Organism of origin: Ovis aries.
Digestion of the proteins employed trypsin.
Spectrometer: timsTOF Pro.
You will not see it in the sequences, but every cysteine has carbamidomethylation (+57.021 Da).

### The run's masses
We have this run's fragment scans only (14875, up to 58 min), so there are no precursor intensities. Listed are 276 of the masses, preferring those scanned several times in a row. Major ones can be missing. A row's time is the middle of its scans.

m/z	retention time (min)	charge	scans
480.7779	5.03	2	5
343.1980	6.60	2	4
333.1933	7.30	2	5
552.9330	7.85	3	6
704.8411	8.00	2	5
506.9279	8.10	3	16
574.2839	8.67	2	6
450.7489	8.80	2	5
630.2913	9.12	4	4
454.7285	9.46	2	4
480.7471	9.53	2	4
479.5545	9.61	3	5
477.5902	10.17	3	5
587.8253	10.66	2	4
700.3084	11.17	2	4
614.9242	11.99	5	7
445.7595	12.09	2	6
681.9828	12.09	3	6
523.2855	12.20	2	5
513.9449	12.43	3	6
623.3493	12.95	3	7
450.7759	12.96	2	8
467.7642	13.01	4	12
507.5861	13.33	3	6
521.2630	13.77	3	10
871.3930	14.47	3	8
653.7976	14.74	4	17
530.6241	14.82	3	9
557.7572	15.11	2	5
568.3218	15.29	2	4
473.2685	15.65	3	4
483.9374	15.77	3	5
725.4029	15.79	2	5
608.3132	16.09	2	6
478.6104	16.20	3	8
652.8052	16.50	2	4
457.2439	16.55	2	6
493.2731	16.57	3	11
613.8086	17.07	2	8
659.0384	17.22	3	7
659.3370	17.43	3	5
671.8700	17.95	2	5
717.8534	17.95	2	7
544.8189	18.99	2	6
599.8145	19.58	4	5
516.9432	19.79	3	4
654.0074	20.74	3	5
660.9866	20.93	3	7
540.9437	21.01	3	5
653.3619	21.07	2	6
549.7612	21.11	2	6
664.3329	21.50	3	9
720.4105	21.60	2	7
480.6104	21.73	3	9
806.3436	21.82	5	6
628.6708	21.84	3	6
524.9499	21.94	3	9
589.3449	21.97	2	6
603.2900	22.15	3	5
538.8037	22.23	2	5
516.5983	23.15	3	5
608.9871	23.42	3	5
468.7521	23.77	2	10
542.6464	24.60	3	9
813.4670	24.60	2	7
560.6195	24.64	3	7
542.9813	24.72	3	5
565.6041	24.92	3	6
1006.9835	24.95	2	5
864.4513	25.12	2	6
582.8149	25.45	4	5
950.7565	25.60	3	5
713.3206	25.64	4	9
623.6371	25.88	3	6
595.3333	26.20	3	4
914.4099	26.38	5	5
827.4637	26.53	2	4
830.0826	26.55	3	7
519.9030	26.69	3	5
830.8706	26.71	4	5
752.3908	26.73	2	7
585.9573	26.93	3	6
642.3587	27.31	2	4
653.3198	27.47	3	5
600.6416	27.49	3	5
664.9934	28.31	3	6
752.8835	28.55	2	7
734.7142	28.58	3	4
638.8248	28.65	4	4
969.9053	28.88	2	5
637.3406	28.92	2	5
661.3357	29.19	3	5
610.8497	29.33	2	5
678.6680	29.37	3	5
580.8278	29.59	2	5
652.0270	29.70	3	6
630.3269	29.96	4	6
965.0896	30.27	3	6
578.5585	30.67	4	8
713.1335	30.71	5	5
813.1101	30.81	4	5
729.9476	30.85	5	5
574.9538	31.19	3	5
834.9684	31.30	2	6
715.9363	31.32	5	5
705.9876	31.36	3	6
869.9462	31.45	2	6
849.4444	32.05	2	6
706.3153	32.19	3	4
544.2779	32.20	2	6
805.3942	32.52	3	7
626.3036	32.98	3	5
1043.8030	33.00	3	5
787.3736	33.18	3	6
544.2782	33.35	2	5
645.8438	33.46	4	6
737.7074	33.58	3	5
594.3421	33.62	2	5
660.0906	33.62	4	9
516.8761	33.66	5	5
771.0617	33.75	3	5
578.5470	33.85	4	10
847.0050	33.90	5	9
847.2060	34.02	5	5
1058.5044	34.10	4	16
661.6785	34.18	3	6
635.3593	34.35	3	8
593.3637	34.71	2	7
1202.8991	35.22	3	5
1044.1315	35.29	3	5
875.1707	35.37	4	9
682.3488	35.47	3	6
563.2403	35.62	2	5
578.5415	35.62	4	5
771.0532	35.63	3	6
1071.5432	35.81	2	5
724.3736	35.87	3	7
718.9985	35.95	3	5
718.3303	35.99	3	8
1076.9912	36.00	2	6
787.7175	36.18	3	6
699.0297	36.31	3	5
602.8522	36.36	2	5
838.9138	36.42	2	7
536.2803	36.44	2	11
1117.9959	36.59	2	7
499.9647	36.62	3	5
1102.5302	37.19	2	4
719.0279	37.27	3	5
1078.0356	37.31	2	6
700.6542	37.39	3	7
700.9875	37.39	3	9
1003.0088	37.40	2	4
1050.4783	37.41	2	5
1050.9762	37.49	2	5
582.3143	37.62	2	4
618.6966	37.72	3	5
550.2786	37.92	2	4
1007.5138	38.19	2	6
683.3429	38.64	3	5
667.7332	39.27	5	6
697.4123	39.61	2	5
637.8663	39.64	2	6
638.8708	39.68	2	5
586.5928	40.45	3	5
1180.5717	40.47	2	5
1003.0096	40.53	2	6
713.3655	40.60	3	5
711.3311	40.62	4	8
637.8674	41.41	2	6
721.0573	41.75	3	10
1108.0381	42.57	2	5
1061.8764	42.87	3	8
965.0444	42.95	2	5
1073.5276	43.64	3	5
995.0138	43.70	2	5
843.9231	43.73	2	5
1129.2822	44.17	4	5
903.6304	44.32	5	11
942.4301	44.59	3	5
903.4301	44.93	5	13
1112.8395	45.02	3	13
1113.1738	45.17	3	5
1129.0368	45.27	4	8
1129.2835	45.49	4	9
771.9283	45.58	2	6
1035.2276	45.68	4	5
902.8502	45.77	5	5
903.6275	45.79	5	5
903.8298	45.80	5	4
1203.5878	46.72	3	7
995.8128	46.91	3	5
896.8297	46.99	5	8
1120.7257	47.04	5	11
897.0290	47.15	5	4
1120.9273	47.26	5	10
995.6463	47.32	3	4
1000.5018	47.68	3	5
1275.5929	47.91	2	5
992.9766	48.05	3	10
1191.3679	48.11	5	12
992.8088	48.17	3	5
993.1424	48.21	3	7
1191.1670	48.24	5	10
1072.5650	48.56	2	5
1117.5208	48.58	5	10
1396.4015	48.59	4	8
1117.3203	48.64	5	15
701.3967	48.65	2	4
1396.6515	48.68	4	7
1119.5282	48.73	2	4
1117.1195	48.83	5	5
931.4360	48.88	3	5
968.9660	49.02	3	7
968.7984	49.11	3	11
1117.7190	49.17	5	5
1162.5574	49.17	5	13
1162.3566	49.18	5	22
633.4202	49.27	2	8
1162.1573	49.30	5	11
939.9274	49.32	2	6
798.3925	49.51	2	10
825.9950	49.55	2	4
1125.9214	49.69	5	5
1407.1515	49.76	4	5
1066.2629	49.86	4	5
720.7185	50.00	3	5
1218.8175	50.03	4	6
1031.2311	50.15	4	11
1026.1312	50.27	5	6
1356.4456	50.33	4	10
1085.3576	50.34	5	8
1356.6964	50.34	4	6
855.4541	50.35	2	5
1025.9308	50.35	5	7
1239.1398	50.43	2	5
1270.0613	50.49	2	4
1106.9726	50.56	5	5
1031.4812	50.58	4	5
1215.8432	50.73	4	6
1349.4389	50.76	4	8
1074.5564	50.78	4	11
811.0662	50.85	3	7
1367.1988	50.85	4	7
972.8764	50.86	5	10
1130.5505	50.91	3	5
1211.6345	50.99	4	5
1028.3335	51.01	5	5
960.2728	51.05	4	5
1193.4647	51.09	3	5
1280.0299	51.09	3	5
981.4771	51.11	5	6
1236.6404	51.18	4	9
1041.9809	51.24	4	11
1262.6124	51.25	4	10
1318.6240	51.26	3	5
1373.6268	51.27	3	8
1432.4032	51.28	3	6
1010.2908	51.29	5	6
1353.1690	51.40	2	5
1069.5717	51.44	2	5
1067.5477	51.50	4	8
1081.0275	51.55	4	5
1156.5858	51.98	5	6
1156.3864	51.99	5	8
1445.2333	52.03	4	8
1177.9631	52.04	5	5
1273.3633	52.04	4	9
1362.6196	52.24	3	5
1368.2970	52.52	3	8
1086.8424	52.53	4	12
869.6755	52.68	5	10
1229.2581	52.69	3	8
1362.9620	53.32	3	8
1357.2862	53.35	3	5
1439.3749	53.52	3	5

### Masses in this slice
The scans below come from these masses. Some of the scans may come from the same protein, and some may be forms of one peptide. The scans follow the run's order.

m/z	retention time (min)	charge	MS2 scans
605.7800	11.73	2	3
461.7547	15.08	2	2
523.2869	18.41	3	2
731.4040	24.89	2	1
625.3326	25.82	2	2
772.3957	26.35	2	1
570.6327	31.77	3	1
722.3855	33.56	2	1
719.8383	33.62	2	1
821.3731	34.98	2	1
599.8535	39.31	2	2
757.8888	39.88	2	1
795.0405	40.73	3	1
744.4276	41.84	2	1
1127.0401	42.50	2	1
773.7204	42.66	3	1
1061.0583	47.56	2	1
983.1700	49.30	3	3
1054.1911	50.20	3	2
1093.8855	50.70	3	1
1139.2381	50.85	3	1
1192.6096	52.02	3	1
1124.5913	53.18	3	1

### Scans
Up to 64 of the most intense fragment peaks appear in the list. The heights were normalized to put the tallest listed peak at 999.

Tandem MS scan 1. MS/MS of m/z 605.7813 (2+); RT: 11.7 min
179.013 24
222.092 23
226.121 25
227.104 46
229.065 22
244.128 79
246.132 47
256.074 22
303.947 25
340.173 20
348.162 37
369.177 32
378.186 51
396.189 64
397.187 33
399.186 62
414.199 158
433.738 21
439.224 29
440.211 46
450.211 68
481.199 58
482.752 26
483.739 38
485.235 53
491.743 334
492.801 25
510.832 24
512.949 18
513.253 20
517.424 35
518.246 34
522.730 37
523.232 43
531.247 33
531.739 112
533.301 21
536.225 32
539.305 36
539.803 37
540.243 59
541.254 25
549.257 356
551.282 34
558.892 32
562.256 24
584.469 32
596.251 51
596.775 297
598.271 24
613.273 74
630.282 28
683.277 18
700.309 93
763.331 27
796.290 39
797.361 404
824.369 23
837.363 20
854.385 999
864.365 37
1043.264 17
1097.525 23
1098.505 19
Best match: (+43.01)-ANKGPSYGMSR
Est. probability: 0.85
Peak assignments: 450.211 is y_4, 613.273 is y_5 +Y, 700.309 is y_6 +S, 797.361 is y_7 +P, 399.186 is y_7(2+), 854.385 is y_8 +G, 491.743 is y_9(2+) +K, 596.251 is y_5-NH3, 683.277 is y_6-NH3, 837.363 is y_8-NH3, 397.187 is b_4-NH3, 596.775 is precursor-H2O(2+)

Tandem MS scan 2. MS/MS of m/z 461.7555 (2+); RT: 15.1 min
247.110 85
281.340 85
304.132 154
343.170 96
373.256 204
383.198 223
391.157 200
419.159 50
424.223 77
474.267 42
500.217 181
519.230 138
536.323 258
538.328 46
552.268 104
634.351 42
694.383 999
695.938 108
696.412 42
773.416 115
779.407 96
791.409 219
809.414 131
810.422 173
Best match: LDGTYVVR
Est. probability: 0.99
Peak assignments: 373.256 is y_3 +VVR, 536.323 is y_4 +Y, 694.383 is y_6 +GT, 809.414 is y_7 +D, 791.409 is y_7-H2O

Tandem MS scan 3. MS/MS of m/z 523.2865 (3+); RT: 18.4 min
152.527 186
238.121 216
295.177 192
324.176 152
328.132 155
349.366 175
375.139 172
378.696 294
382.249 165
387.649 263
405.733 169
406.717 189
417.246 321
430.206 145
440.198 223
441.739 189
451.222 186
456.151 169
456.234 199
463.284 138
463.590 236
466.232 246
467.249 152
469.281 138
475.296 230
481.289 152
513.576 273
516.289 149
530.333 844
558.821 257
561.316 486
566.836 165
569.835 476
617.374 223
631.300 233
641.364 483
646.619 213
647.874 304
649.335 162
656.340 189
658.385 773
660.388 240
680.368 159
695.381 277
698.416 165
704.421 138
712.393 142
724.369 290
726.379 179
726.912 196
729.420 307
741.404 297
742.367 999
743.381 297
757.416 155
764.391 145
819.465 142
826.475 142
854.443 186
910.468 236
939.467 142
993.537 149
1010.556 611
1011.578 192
Best match: SGEGVKPSPAQLELR
Est. probability: 0.99
Peak assignments: 417.246 is y_3 +ELR, 530.333 is y_4 +L, 658.385 is y_5 +Q, 729.420 is y_6 +A, 826.475 is y_7 +P, 1010.556 is y_9 +PS, 569.835 is y_10(2+) +K, 647.874 is y_12(2+) +GV, 712.393 is y_13(2+) +E, 742.367 is b_8, 910.468 is b_10 +PA, 641.364 is y_5-NH3, 993.537 is y_9-NH3, 561.316 is y_10-NH3(2+)

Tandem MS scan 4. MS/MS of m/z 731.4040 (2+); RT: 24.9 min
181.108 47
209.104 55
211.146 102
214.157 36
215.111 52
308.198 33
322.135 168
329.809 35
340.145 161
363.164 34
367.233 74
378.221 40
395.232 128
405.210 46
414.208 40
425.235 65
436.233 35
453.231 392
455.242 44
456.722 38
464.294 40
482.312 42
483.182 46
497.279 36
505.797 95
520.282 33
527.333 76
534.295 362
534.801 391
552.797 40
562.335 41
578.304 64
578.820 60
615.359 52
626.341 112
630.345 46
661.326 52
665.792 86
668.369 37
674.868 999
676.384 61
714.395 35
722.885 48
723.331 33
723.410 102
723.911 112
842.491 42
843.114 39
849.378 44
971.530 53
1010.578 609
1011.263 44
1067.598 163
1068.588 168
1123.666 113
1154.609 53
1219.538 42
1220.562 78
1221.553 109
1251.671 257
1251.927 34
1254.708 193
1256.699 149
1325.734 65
Best match: LPPSPPIVETAQGR
Est. probability: 0.50
Peak assignments: 661.326 is y_6, 1067.598 is y_10, 534.295 is y_10(2+), 1154.609 is y_11 +S, 1251.671 is y_12 +P, 626.341 is y_12(2+), 674.868 is y_13(2+) +P, 211.146 is b_2 +LP, 308.198 is b_3 +P, 395.232 is b_4 +S, 215.111 is y_2-NH3, 414.208 is y_4-NH3, 367.233 is a_4, 722.885 is precursor-NH3(2+), 534.801 is y_10(2+) isotope

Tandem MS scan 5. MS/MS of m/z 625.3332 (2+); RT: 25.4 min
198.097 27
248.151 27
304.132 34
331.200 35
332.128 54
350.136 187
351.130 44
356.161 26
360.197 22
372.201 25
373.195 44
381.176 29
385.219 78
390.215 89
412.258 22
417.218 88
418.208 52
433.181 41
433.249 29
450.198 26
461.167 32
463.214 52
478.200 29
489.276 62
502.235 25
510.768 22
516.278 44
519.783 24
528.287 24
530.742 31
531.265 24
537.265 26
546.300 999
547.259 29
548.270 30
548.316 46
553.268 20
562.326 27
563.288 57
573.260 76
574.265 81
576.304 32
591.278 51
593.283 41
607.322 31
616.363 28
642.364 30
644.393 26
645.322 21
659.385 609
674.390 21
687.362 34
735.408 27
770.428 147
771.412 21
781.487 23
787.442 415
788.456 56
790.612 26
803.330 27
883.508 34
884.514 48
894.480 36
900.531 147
Best match: EGYLQIGVNTR
Est. probability: 0.70
Could also be: EGYIQIGVNTR [0.25]
The I/L forms fit the peaks equally well.
Peak assignments under the best match: 390.215 is y_3 +NTR, 489.276 is y_4 +V, 546.300 is y_5 +G, 659.385 is y_6 +I, 787.442 is y_7 +Q, 900.531 is y_8 +L, 350.136 is b_3 +EGY, 463.214 is b_4 +L, 591.278 is b_5 +Q, 372.201 is y_3-H2O, 528.287 is y_5-H2O, 642.364 is y_6-NH3, 385.219 is y_7-H2O(2+), 883.508 is y_8-NH3, 332.128 is b_3-H2O, 573.260 is b_5-H2O, 412.258 is internal-LQIG

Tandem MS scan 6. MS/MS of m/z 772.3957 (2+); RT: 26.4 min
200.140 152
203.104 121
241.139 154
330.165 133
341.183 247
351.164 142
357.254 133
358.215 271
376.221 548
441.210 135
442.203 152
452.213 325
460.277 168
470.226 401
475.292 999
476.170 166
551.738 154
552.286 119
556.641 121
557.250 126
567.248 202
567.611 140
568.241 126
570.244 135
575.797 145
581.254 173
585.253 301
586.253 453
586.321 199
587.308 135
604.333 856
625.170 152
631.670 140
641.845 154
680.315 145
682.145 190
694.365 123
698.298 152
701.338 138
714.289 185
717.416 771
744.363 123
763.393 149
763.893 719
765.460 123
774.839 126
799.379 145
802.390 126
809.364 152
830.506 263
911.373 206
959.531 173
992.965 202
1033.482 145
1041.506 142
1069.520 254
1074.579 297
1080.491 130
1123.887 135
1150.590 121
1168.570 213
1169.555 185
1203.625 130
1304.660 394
Best match: (-17.03)-QKTEDELLEVTQK
Est. probability: 0.99
Peak assignments: 376.221 is y_3 +TQK, 475.292 is y_4 +V, 604.333 is y_5 +E, 717.416 is y_6 +L, 830.506 is y_7 +L, 959.531 is y_8 +E, 1074.579 is y_9 +D, 1203.625 is y_10 +E, 1304.660 is y_11 +T, 341.183 is b_3 +(-17.03)-QKT, 470.226 is b_4 +E, 585.253 is b_5 +D, 714.289 is b_6 +E, 1069.520 is b_9 +LLE, 1168.570 is b_10 +V, 358.215 is y_3-H2O, 586.321 is y_5-H2O, 587.308 is y_5-NH3, 452.213 is b_4-H2O, 567.248 is b_5-H2O, 809.364 is b_7-H2O, 1041.506 is a_9, 763.393 is precursor-H2O(2+), 763.893 is precursor-NH3(2+), 330.165 is internal-EVT

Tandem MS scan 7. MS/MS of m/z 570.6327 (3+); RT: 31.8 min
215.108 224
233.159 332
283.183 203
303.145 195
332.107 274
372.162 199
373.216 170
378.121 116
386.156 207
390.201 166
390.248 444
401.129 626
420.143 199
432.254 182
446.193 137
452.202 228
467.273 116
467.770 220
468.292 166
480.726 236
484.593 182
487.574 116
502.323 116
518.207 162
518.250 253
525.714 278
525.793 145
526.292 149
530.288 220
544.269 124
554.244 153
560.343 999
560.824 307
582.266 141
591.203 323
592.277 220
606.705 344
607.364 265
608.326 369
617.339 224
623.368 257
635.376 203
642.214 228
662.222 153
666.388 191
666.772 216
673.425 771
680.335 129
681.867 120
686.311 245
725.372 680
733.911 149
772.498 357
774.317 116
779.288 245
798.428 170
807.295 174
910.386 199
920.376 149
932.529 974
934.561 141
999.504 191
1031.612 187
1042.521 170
Best match: FLSEDSVCVLGISKR
Est. probability: 0.99
Peak assignments: 390.248 is y_3 +SKR, 560.343 is y_5 +GI, 673.425 is y_6 +L, 772.498 is y_7 +V, 932.529 is y_8 +C, 1031.612 is y_9 +V, 617.339 is y_11(2+) +DS, 681.867 is y_12(2+) +E, 725.372 is y_13(2+) +S, 373.216 is y_3-NH3, 608.326 is y_11-H2O(2+), 920.376 is b_8-H2O, 332.107 is internal-SED

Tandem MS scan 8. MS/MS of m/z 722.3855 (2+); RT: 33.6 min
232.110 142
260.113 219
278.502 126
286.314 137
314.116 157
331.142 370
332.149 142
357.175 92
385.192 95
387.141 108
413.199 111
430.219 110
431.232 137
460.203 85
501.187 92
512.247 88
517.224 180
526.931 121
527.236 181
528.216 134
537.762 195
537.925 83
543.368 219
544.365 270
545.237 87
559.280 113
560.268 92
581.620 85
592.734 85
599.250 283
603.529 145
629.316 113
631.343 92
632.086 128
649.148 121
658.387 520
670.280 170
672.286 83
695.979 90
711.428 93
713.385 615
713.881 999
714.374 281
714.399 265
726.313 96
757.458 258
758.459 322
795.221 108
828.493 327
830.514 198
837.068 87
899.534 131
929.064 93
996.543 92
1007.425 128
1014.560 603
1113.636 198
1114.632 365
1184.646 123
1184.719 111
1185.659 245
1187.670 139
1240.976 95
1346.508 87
Best match: QMAVDAAVDGVVIR
Est. probability: 0.99
Peak assignments: 543.368 is y_5, 658.387 is y_6 +D, 757.458 is y_7 +V, 828.493 is y_8 +A, 899.534 is y_9 +A, 1014.560 is y_10 +D, 1113.636 is y_11 +V, 1184.646 is y_12 +A, 331.142 is b_3 +QMA, 430.219 is b_4 +V, 545.237 is b_5 +D, 996.543 is y_10-H2O, 314.116 is b_3-NH3, 527.236 is b_5-H2O, 528.216 is b_5-NH3, 599.250 is b_6-NH3, 670.280 is b_7-NH3, 232.110 is a_2, 713.385 is precursor-H2O(2+), 713.881 is precursor-NH3(2+), 357.175 is internal-AVDA

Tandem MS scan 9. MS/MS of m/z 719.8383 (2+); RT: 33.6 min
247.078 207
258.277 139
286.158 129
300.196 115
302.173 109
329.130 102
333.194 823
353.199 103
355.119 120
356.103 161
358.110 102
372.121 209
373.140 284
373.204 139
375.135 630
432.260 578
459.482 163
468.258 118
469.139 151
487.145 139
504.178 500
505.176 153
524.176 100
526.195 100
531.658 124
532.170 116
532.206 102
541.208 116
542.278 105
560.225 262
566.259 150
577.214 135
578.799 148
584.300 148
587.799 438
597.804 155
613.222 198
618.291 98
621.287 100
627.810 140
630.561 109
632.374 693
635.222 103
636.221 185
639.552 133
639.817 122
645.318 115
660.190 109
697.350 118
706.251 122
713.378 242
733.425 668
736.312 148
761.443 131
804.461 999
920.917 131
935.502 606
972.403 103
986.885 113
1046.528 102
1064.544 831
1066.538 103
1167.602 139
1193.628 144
Best match: MDQEMATSLVWK
Est. probability: 0.99
Peak assignments: 333.194 is y_2 +WK, 432.260 is y_3 +V, 632.374 is y_5 +SL, 733.425 is y_6 +T, 804.461 is y_7 +A, 935.502 is y_8 +M, 468.258 is y_8(2+), 1064.544 is y_9 +E, 247.078 is b_2 +MD, 375.135 is b_3 +Q, 504.178 is b_4 +E, 635.222 is b_5 +M, 706.251 is b_6 +A, 1046.528 is y_9-H2O, 587.799 is y_10-H2O(2+), 645.318 is y_11-H2O(2+), 358.110 is b_3-NH3, 487.145 is b_4-NH3, 302.173 is internal-TSL

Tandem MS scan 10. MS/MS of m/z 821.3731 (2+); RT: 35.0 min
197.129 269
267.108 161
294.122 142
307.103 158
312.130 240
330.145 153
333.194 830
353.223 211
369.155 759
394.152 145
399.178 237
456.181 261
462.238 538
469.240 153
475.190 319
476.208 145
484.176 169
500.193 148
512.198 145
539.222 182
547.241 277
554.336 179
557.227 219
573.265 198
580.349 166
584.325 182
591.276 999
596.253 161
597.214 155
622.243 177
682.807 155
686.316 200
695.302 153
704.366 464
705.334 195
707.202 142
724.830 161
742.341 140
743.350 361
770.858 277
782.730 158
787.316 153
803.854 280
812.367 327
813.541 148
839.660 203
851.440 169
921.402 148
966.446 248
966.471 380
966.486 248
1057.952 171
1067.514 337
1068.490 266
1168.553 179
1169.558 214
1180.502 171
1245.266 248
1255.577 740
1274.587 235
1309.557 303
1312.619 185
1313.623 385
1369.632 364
Best match: TGGGGGSTTDFLEEWK
Est. probability: 0.99
Peak assignments: 333.194 is y_2 +WK, 462.238 is y_3 +E, 591.276 is y_4 +E, 704.366 is y_5 +L, 851.440 is y_6 +F, 966.446 is y_7 +D, 1067.514 is y_8 +T, 1168.553 is y_9 +T, 1255.577 is y_10 +S, 1312.619 is y_11 +G, 1369.632 is y_12 +G, 742.341 is y_14(2+) +GG, 770.858 is y_15(2+) +G, 330.145 is b_5, 1180.502 is b_13, 1309.557 is b_14 +E, 573.265 is y_4-H2O, 312.130 is b_5-H2O, 369.155 is b_6-H2O, 456.181 is b_7-H2O, 557.227 is b_8-H2O, 812.367 is precursor-H2O(2+), 1169.558 is y_9 isotope

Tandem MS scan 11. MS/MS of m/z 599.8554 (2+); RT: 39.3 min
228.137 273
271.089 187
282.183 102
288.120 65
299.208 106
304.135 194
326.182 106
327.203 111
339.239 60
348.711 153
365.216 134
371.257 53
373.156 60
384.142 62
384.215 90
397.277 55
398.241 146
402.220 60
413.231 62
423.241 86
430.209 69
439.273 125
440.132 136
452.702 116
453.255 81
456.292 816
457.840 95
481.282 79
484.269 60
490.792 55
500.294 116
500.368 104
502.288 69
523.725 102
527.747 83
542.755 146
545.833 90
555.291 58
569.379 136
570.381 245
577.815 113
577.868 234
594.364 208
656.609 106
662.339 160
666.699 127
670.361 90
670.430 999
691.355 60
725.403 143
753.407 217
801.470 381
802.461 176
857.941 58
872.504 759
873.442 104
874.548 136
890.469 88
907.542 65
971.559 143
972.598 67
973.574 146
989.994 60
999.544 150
Best match: GGIVAMTLPIAR
Est. probability: 0.99
Peak assignments: 456.292 is y_4, 569.379 is y_5 +L, 670.430 is y_6 +T, 801.470 is y_7 +M, 872.504 is y_8 +A, 971.559 is y_9 +V, 228.137 is b_3 +GGI, 327.203 is b_4 +V, 398.241 is b_5 +A, 439.273 is y_4-NH3, 725.403 is b_8-H2O, 299.208 is a_4, 282.183 is internal-PIA, 304.135 is internal-AMT

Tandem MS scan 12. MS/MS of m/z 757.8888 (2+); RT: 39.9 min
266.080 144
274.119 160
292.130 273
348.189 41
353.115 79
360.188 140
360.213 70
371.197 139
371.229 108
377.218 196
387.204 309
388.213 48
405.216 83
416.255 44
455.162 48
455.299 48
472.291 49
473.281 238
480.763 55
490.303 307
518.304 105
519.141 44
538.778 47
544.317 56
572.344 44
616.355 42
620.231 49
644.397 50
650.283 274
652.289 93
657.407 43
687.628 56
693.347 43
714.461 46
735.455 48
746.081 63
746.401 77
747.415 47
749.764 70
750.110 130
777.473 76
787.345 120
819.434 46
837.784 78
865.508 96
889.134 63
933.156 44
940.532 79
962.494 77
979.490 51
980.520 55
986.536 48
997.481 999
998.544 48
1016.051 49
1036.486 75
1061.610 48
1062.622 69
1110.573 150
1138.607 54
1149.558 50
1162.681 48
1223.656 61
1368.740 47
Best match: FGSLLPIHPVTSSC
Est. probability: 0.99
Peak assignments: 266.080 is y_2 +SC, 353.115 is y_3 +S, 650.283 is y_6 +PVT, 787.345 is y_7 +H, 997.481 is y_9 +PI, 1110.573 is y_10 +L, 1223.656 is y_11 +L, 292.130 is b_3 +FGS, 405.216 is b_4 +L, 518.304 is b_5 +L, 865.508 is b_8 +PIH, 1061.610 is b_10 +PV, 1162.681 is b_11 +T, 979.490 is y_9-H2O, 274.119 is b_3-H2O, 387.204 is b_4-H2O, 616.355 is b_12-H2O(2+), 490.303 is a_5, 371.229 is internal-GSLL

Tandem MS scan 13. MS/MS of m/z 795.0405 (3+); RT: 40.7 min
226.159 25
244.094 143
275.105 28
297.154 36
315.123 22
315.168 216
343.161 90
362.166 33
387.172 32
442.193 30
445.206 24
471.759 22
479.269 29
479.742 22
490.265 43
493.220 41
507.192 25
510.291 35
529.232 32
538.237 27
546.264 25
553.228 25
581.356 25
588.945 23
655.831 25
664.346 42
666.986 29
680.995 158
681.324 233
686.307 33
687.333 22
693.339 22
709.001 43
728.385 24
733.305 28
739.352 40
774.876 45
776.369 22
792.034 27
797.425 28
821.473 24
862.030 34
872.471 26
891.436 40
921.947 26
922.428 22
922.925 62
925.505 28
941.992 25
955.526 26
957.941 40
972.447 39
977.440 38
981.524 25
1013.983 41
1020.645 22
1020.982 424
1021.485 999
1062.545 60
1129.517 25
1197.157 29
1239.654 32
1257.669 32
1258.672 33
Best match: DAGVPTYMYEFQYRPSFSPK
Est. probability: 0.90
Peak assignments: 981.524 is y_8, 693.339 is y_11(2+) +EFQ, 774.876 is y_12(2+) +Y, 921.947 is y_14(2+) +YM, 972.447 is y_15(2+) +T, 1020.982 is y_16(2+) +P, 244.094 is b_3 +DAG, 343.161 is b_4 +V, 686.307 is b_7-H2O, 315.168 is a_4, 1021.485 is y_16(2+) isotope

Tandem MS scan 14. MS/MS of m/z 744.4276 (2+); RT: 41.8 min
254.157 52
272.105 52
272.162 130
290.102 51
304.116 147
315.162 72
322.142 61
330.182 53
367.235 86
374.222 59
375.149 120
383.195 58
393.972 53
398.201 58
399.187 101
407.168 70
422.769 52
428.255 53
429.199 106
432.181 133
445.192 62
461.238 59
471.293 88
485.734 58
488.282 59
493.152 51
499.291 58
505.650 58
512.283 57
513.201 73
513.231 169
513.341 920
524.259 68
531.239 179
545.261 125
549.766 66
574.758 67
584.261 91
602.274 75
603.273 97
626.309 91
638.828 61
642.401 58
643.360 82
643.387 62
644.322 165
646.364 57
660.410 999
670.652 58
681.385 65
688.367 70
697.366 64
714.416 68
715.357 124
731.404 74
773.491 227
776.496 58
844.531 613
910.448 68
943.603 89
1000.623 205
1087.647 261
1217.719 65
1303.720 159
Best match: AISESGVAIFPGLVK
Est. probability: 0.99
Peak assignments: 513.341 is y_5, 660.410 is y_6 +F, 773.491 is y_7 +I, 844.531 is y_8 +A, 422.769 is y_8(2+), 943.603 is y_9 +V, 1000.623 is y_10 +G, 1087.647 is y_11 +S, 1303.720 is y_13 +SE, 272.162 is b_3 +AIS, 545.261 is b_6 +ESG, 644.322 is b_7 +V, 715.357 is b_8 +A, 643.387 is y_6-NH3, 643.360 is y_13-H2O(2+), 383.195 is b_4-H2O, 626.309 is b_7-H2O, 304.116 is internal-SES, 367.235 is internal-PGLV

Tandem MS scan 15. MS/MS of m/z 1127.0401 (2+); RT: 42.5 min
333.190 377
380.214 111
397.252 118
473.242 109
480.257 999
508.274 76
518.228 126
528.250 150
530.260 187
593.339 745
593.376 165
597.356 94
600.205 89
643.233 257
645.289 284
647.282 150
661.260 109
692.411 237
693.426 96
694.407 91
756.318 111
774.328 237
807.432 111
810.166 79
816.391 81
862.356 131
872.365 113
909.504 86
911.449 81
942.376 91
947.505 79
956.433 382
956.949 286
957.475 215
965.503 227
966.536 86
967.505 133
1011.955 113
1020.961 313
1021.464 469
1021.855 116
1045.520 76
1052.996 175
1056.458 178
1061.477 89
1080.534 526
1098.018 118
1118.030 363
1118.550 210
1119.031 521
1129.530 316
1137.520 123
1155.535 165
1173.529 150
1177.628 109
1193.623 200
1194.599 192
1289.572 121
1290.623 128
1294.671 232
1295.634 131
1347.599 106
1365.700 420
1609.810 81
Best match: IVEMGDENATLDGTDVLFTGR
Est. probability: 0.99
Peak assignments: 333.190 is y_3 +TGR, 480.257 is y_4 +F, 593.339 is y_5 +L, 692.411 is y_6 +V, 807.432 is y_7 +D, 965.503 is y_9 +GT, 1080.534 is y_10 +D, 1193.623 is y_11 +L, 1294.671 is y_12 +T, 1365.700 is y_13 +A, 956.433 is y_18(2+), 1020.961 is y_19(2+) +E, 473.242 is b_4, 530.260 is b_5 +G, 645.289 is b_6 +D, 774.328 is b_7 +E, 1173.529 is b_11, 947.505 is y_9-H2O, 1011.955 is y_19-H2O(2+), 1061.477 is y_20-H2O(2+), 756.318 is b_7-H2O, 942.376 is b_9-NH3, 1155.535 is b_11-H2O, 1118.030 is precursor-H2O(2+), 1021.464 is y_19(2+) isotope

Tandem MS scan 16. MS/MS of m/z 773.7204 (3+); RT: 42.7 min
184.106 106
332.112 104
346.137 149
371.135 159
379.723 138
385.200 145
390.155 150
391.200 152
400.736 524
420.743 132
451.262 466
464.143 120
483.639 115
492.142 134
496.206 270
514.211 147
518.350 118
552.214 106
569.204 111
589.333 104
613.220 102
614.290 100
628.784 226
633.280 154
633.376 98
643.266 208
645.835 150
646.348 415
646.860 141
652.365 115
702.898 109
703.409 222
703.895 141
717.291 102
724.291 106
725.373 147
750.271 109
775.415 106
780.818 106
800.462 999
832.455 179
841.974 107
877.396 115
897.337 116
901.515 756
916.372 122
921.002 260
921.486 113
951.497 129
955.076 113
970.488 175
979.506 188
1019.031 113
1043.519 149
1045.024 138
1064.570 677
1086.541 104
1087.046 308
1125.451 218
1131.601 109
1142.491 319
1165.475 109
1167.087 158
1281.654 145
Best match: FSEDCLYLNIYTPADLTKR
Est. probability: 0.99
Peak assignments: 703.409 is y_6, 800.462 is y_7 +P, 400.736 is y_7(2+), 901.515 is y_8 +T, 451.262 is y_8(2+), 1064.570 is y_9 +Y, 589.333 is y_10(2+) +I, 646.348 is y_11(2+) +N, 702.898 is y_12(2+) +L, 921.002 is y_15(2+) +CLY, 1086.541 is y_18(2+) +SED, 1142.491 is b_9, 775.415 is y_13-H2O(2+), 832.455 is y_14-NH3(2+), 346.137 is b_3-H2O, 897.337 is b_7-H2O, 1125.451 is b_9-NH3, 332.112 is internal-SED, 391.200 is internal-YLN, 492.142 is internal-SEDC, 552.214 is internal-DCLY

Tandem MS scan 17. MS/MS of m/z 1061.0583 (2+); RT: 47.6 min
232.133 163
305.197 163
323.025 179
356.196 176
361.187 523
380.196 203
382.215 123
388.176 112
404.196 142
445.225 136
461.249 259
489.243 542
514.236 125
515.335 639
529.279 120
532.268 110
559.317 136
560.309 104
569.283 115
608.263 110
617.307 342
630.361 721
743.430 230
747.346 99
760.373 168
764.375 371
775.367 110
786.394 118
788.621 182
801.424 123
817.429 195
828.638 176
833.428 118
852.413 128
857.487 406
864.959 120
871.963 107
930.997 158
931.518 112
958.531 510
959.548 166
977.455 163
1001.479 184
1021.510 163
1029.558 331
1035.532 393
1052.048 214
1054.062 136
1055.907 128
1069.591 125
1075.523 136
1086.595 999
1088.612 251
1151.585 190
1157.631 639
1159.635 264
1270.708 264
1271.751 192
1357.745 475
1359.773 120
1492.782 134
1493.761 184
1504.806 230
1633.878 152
Best match: NFVQQFSLAGATNLN(+0.98)GGLLR
Est. probability: 0.99
Peak assignments: 515.335 is y_5, 630.361 is y_6 +N(+0.98), 743.430 is y_7 +L, 857.487 is y_8 +N, 958.531 is y_9 +T, 1029.558 is y_10 +A, 1086.595 is y_11 +G, 1157.631 is y_12 +A, 1270.708 is y_13 +L, 1357.745 is y_14 +S, 1504.806 is y_15 +F, 361.187 is b_3 +NFV, 489.243 is b_4 +Q, 617.307 is b_5 +Q, 764.375 is b_6 +F, 1035.532 is b_9 +SLA, 871.963 is y_17-H2O(2+), 747.346 is b_6-NH3, 1075.523 is b_10-NH3, 461.249 is a_4, 1052.048 is precursor-H2O(2+), 356.196 is internal-VQQ, 404.196 is internal-QQF

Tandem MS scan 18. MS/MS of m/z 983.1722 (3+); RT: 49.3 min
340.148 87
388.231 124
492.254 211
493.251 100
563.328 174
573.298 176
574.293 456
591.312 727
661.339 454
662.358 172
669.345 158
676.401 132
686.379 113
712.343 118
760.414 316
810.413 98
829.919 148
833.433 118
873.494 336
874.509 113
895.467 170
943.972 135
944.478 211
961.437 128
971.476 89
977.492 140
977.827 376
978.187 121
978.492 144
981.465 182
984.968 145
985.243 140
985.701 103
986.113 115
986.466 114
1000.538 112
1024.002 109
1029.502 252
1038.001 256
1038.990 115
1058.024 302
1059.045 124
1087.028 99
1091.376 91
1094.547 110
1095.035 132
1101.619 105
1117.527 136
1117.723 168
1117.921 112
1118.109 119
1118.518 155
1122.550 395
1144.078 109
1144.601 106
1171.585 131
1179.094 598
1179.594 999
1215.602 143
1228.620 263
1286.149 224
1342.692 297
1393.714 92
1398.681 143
Best match: YTLNVLEDLGDGQKANDDIIVSWVNR
Est. probability: 0.90
Peak assignments: 388.231 is y_3 +VNR, 661.339 is y_5 +SW, 760.414 is y_6 +V, 873.494 is y_7 +I, 1101.619 is y_9 +DI, 943.972 is y_17(2+), 1058.024 is y_19(2+) +DL, 1122.550 is y_20(2+) +E, 1179.094 is y_21(2+) +L, 1228.620 is y_22(2+) +V, 492.254 is b_4, 591.312 is b_5 +V, 833.433 is b_7 +LE, 981.465 is b_18(2+), 1038.001 is b_19(2+) +I, 1094.547 is b_20(2+) +I, 1144.078 is b_21(2+) +V, 573.298 is b_5-H2O, 574.293 is b_5-NH3, 686.379 is b_6-H2O, 1215.602 is b_11-H2O, 1029.502 is b_19-NH3(2+), 977.492 is precursor-NH3(3+), 944.478 is y_17(2+) isotope, 977.827 is precursor-NH3(3+) isotope, 1179.594 is y_21(2+) isotope

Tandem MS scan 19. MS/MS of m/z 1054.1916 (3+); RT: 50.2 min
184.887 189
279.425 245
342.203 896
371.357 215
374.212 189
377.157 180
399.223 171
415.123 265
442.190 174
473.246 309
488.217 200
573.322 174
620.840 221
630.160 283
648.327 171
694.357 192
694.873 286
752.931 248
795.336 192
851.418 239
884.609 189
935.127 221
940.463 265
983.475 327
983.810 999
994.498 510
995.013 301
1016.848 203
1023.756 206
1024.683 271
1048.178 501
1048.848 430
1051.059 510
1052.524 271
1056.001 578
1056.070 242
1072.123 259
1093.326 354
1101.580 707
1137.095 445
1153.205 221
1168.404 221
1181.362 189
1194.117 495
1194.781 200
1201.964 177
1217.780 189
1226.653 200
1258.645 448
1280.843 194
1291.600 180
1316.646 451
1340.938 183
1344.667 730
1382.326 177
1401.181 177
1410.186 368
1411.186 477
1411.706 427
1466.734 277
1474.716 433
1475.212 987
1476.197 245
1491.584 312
Against scan 15, the neutral mass is about 907.49 Da heavier. Shared peaks include that scan's b_4. Shifted by that mass, divided by the ion's charge: scan 15's y_18(2+) to 1410.186 (y_26(2+) here), y_19(2+) to 1474.716 (y_27(2+) here).
Best match: IVEMGDENATLDGTDVLFTGREFFVGLSK
Est. probability: 0.90
Peak assignments: 620.840 is y_11(2+), 994.498 is y_18(2+), 1051.059 is y_19(2+) +L, 1101.580 is y_20(2+) +T, 1137.095 is y_21(2+) +A, 1194.117 is y_22(2+) +N, 1258.645 is y_23(2+) +E, 1344.667 is y_25(2+) +GD, 1410.186 is y_26(2+) +M, 940.463 is y_26(3+), 1474.716 is y_27(2+) +E, 983.475 is y_27(3+), 342.203 is b_3 +IVE, 473.246 is b_4 +M, 1401.181 is y_26-H2O(2+), 1048.178 is precursor-H2O(3+), 983.810 is y_27(3+) isotope, 1475.212 is y_27(2+) isotope

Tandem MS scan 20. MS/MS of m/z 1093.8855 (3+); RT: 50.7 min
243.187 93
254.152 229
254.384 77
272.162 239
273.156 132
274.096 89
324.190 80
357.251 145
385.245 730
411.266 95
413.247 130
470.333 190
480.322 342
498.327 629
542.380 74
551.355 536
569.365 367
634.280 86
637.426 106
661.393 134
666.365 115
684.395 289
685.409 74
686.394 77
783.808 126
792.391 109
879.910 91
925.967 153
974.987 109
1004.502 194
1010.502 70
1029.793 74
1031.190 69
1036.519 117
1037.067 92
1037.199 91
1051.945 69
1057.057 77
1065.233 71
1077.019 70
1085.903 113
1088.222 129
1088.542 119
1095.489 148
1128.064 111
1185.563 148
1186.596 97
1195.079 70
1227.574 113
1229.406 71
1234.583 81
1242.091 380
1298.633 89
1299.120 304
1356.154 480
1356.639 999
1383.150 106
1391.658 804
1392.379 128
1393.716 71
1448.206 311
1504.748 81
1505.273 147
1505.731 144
Best match: ATVLLADINDFSAVNDVYKQYFQSSFPAR
Est. probability: 0.90
Peak assignments: 792.391 is y_7, 974.987 is y_16(2+), 1010.502 is y_17(2+) +A, 1242.091 is y_21(2+), 1298.633 is y_22(2+) +I, 1356.154 is y_23(2+) +D, 1391.658 is y_24(2+) +A, 1448.206 is y_25(2+) +L, 1504.748 is y_26(2+) +L, 1036.519 is y_27(3+) +V, 272.162 is b_3 +ATV, 385.245 is b_4 +L, 498.327 is b_5 +L, 569.365 is b_6 +A, 684.395 is b_7 +D, 1383.150 is y_24-NH3(2+), 254.152 is b_3-H2O, 480.322 is b_5-H2O, 551.355 is b_6-H2O, 357.251 is a_4, 470.333 is a_5, 1088.222 is precursor-NH3(3+)

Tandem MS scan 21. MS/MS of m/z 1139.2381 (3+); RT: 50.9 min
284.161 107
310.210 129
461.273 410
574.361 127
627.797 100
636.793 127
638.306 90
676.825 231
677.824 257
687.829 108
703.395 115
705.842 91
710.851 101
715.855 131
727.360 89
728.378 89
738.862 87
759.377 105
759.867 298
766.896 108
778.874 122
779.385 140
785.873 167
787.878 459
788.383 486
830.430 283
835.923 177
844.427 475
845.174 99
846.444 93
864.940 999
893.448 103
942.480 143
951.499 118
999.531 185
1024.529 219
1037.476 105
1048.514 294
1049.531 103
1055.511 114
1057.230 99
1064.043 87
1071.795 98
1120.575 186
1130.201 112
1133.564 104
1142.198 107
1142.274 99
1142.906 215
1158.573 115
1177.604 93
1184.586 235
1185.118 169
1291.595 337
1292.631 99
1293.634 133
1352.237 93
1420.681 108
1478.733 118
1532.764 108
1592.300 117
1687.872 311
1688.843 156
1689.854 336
Best match: TVIGDHGDEIFSVFGIPVLQDGASEEEINLSK
Est. probability: 0.90
Peak assignments: 461.273 is y_4, 574.361 is y_5 +I, 703.395 is y_6 +E, 1048.514 is y_9 +SEE, 1291.595 is y_12 +DGA, 1532.764 is y_14 +LQ, 864.940 is y_16(2+) +PV, 1037.476 is b_10, 759.377 is b_14(2+), 787.878 is b_15(2+) +G, 844.427 is b_16(2+) +I, 942.480 is b_18(2+) +PV, 1120.575 is b_21(2+) +LQD, 1184.586 is b_23(2+) +GA, 1292.631 is b_25(2+) +SE, 1158.573 is y_11-H2O, 1064.043 is y_20-H2O(2+), 676.825 is b_13-H2O(2+), 778.874 is b_15-H2O(2+), 1133.564 is precursor-NH3(3+), 310.210 is internal-IPV, 788.383 is b_15(2+) isotope

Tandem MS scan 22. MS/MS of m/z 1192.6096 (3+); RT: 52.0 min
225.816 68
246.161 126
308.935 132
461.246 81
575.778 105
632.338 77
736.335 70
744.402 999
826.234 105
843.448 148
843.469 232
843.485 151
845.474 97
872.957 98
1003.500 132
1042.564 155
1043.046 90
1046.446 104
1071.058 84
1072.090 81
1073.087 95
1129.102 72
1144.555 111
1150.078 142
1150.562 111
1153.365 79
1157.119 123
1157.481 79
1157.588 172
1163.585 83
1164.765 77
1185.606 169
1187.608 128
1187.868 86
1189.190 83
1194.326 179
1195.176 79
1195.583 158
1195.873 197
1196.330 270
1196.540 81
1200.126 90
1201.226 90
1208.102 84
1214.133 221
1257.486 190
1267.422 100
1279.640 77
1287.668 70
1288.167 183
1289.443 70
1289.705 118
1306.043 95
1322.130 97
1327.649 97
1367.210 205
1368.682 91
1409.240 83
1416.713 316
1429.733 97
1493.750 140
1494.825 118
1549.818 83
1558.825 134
Best match: YLGGTQDPAQKEDLLLDLIGDGLFCVPSVNTAR
Est. probability: 0.90
Peak assignments: 461.246 is y_4, 744.402 is y_7 +PSV, 843.469 is y_8 +V, 1003.500 is y_9 +C, 1150.562 is y_10 +F, 575.778 is y_10(2+), 632.338 is y_11(2+) +L, 1042.564 is b_19(2+), 1071.058 is b_20(2+) +G, 1416.713 is b_26(2+), 1200.126 is y_22-H2O(2+)

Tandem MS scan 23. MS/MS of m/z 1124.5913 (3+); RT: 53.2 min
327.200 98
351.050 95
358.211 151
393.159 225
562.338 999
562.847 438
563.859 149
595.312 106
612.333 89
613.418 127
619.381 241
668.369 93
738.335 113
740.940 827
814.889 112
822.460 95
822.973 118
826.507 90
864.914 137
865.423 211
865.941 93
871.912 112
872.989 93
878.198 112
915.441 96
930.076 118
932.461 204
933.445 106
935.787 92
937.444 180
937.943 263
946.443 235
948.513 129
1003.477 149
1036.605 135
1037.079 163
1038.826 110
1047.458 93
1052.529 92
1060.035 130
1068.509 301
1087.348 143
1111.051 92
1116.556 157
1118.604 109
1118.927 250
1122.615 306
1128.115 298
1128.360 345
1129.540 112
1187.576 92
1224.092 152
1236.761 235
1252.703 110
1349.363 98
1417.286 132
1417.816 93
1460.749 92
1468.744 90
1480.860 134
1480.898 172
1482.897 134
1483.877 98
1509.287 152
Best match: MNFFTLDFLGDPTKTYPFLPTVVDGVVLPK
Est. probability: 0.90
Peak assignments: 826.507 is y_8, 562.338 is y_11(2+) +PTV, 1236.761 is y_12 +L, 1480.860 is y_14 +PF, 740.940 is y_14(2+), 822.460 is y_15(2+) +Y, 872.989 is y_16(2+) +T, 393.159 is b_3 +MNF, 1129.540 is b_9, 864.914 is b_15(2+), 946.443 is b_16(2+) +Y, 1068.509 is b_18(2+) +PF, 1224.092 is b_21(2+) +LPT, 937.444 is b_16-H2O(2+), 937.943 is b_16-NH3(2+), 1116.556 is b_19-NH3(2+), 1118.604 is precursor-H2O(3+), 1118.927 is precursor-NH3(3+), 327.200 is internal-PTK, 358.211 is internal-PFL, 865.423 is b_15(2+) isotope

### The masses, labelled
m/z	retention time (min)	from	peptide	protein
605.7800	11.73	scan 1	(+43.01)-ANKGPSYGMSR	Transgelin (A0A6P3EA80)
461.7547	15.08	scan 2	LDGTYVVR	Cytidine deaminase (A0A836AH89)
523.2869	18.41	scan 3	SGEGVKPSPAQLELR	PDXK
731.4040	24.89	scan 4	LPPSPPIVETAQGR (uncertain)	Uncharacterized protein (A0AC11CA48), if the peptide is right
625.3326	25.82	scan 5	EGYLQIGVNTR (I or L uncertain)	Uncharacterized protein (A0AC11CA48)
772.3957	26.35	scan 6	(-17.03)-QKTEDELLEVTQK	Uncharacterized protein (A0AC11CA48)
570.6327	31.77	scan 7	FLSEDSVCVLGISKR	PFKP
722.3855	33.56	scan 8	QMAVDAAVDGVVIR	Inter-alpha-trypsin inhibitor heavy chain H1 (A0A835ZZU0)
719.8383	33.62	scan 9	MDQEMATSLVWK	Uncharacterized protein (A0AC11CA48)
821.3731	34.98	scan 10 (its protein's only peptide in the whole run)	TGGGGGSTTDFLEEWK	PAWR (rests on one peptide)
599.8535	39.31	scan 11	GGIVAMTLPIAR	3-hydroxyacyl-CoA dehydrogenase type-2 (A0A836CP05)
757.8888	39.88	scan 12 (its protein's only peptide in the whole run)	FGSLLPIHPVTSSC	Serine/threonine-protein phosphatase 2A activator (A0A6P7DTJ9) (rests on one peptide)
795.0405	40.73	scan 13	DAGVPTYMYEFQYRPSFSPK	Uncharacterized protein (A0AC11CA48)
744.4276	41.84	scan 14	AISESGVAIFPGLVK	Uncharacterized protein (A0AC11CA48)
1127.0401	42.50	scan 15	IVEMGDENATLDGTDVLFTGR	DDAH2
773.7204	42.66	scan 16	FSEDCLYLNIYTPADLTKR	Uncharacterized protein (A0AC11CA48)
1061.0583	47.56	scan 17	NFVQQFSLAGATNLN(+0.98)GGLLR	Inter-alpha-trypsin inhibitor heavy chain H1 (A0A835ZZU0)
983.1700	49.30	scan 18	YTLNVLEDLGDGQKANDDIIVSWVNR	Plastin-3 (A0A835ZK21)
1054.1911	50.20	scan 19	IVEMGDENATLDGTDVLFTGREFFVGLSK	DDAH2
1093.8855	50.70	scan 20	ATVLLADINDFSAVNDVYKQYFQSSFPAR	Reactive intermediate imine deaminase A homolog (A0AC11BZU2)
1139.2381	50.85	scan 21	TVIGDHGDEIFSVFGIPVLQDGASEEEINLSK	Uncharacterized protein (A0AC11CA48)
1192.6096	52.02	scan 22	YLGGTQDPAQKEDLLLDLIGDGLFCVPSVNTAR	Uncharacterized protein (A0AC11CA48)
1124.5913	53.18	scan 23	MNFFTLDFLGDPTKTYPFLPTVVDGVVLPK	Uncharacterized protein (A0AC11CA48)

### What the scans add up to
- Scans 5, 6, 9, 13, 14, 16, 21, 22 and 23: 9 peptides of Uncharacterized protein (LOC114117878, A0AC11CA48). These scans cover residues 112-130, 243-257, 287-329, 371-382, 401-433, 437-456, 461-492 and 522-532 of its 565 residues. Scan 4 may belong here too.
- Scans 8 and 17: 2 peptides of Inter-alpha-trypsin inhibitor heavy chain H1 (JEQ12_008389, A0A835ZZU0). These scans cover residues 36-49 and 352-371 of its 906 residues.
- Scans 15 and 19: 2 peptides of DDAH family member 2, ADMA-independent (DDAH2, A0AC11DCP5). These scans cover residues 114-142 of its 311 residues.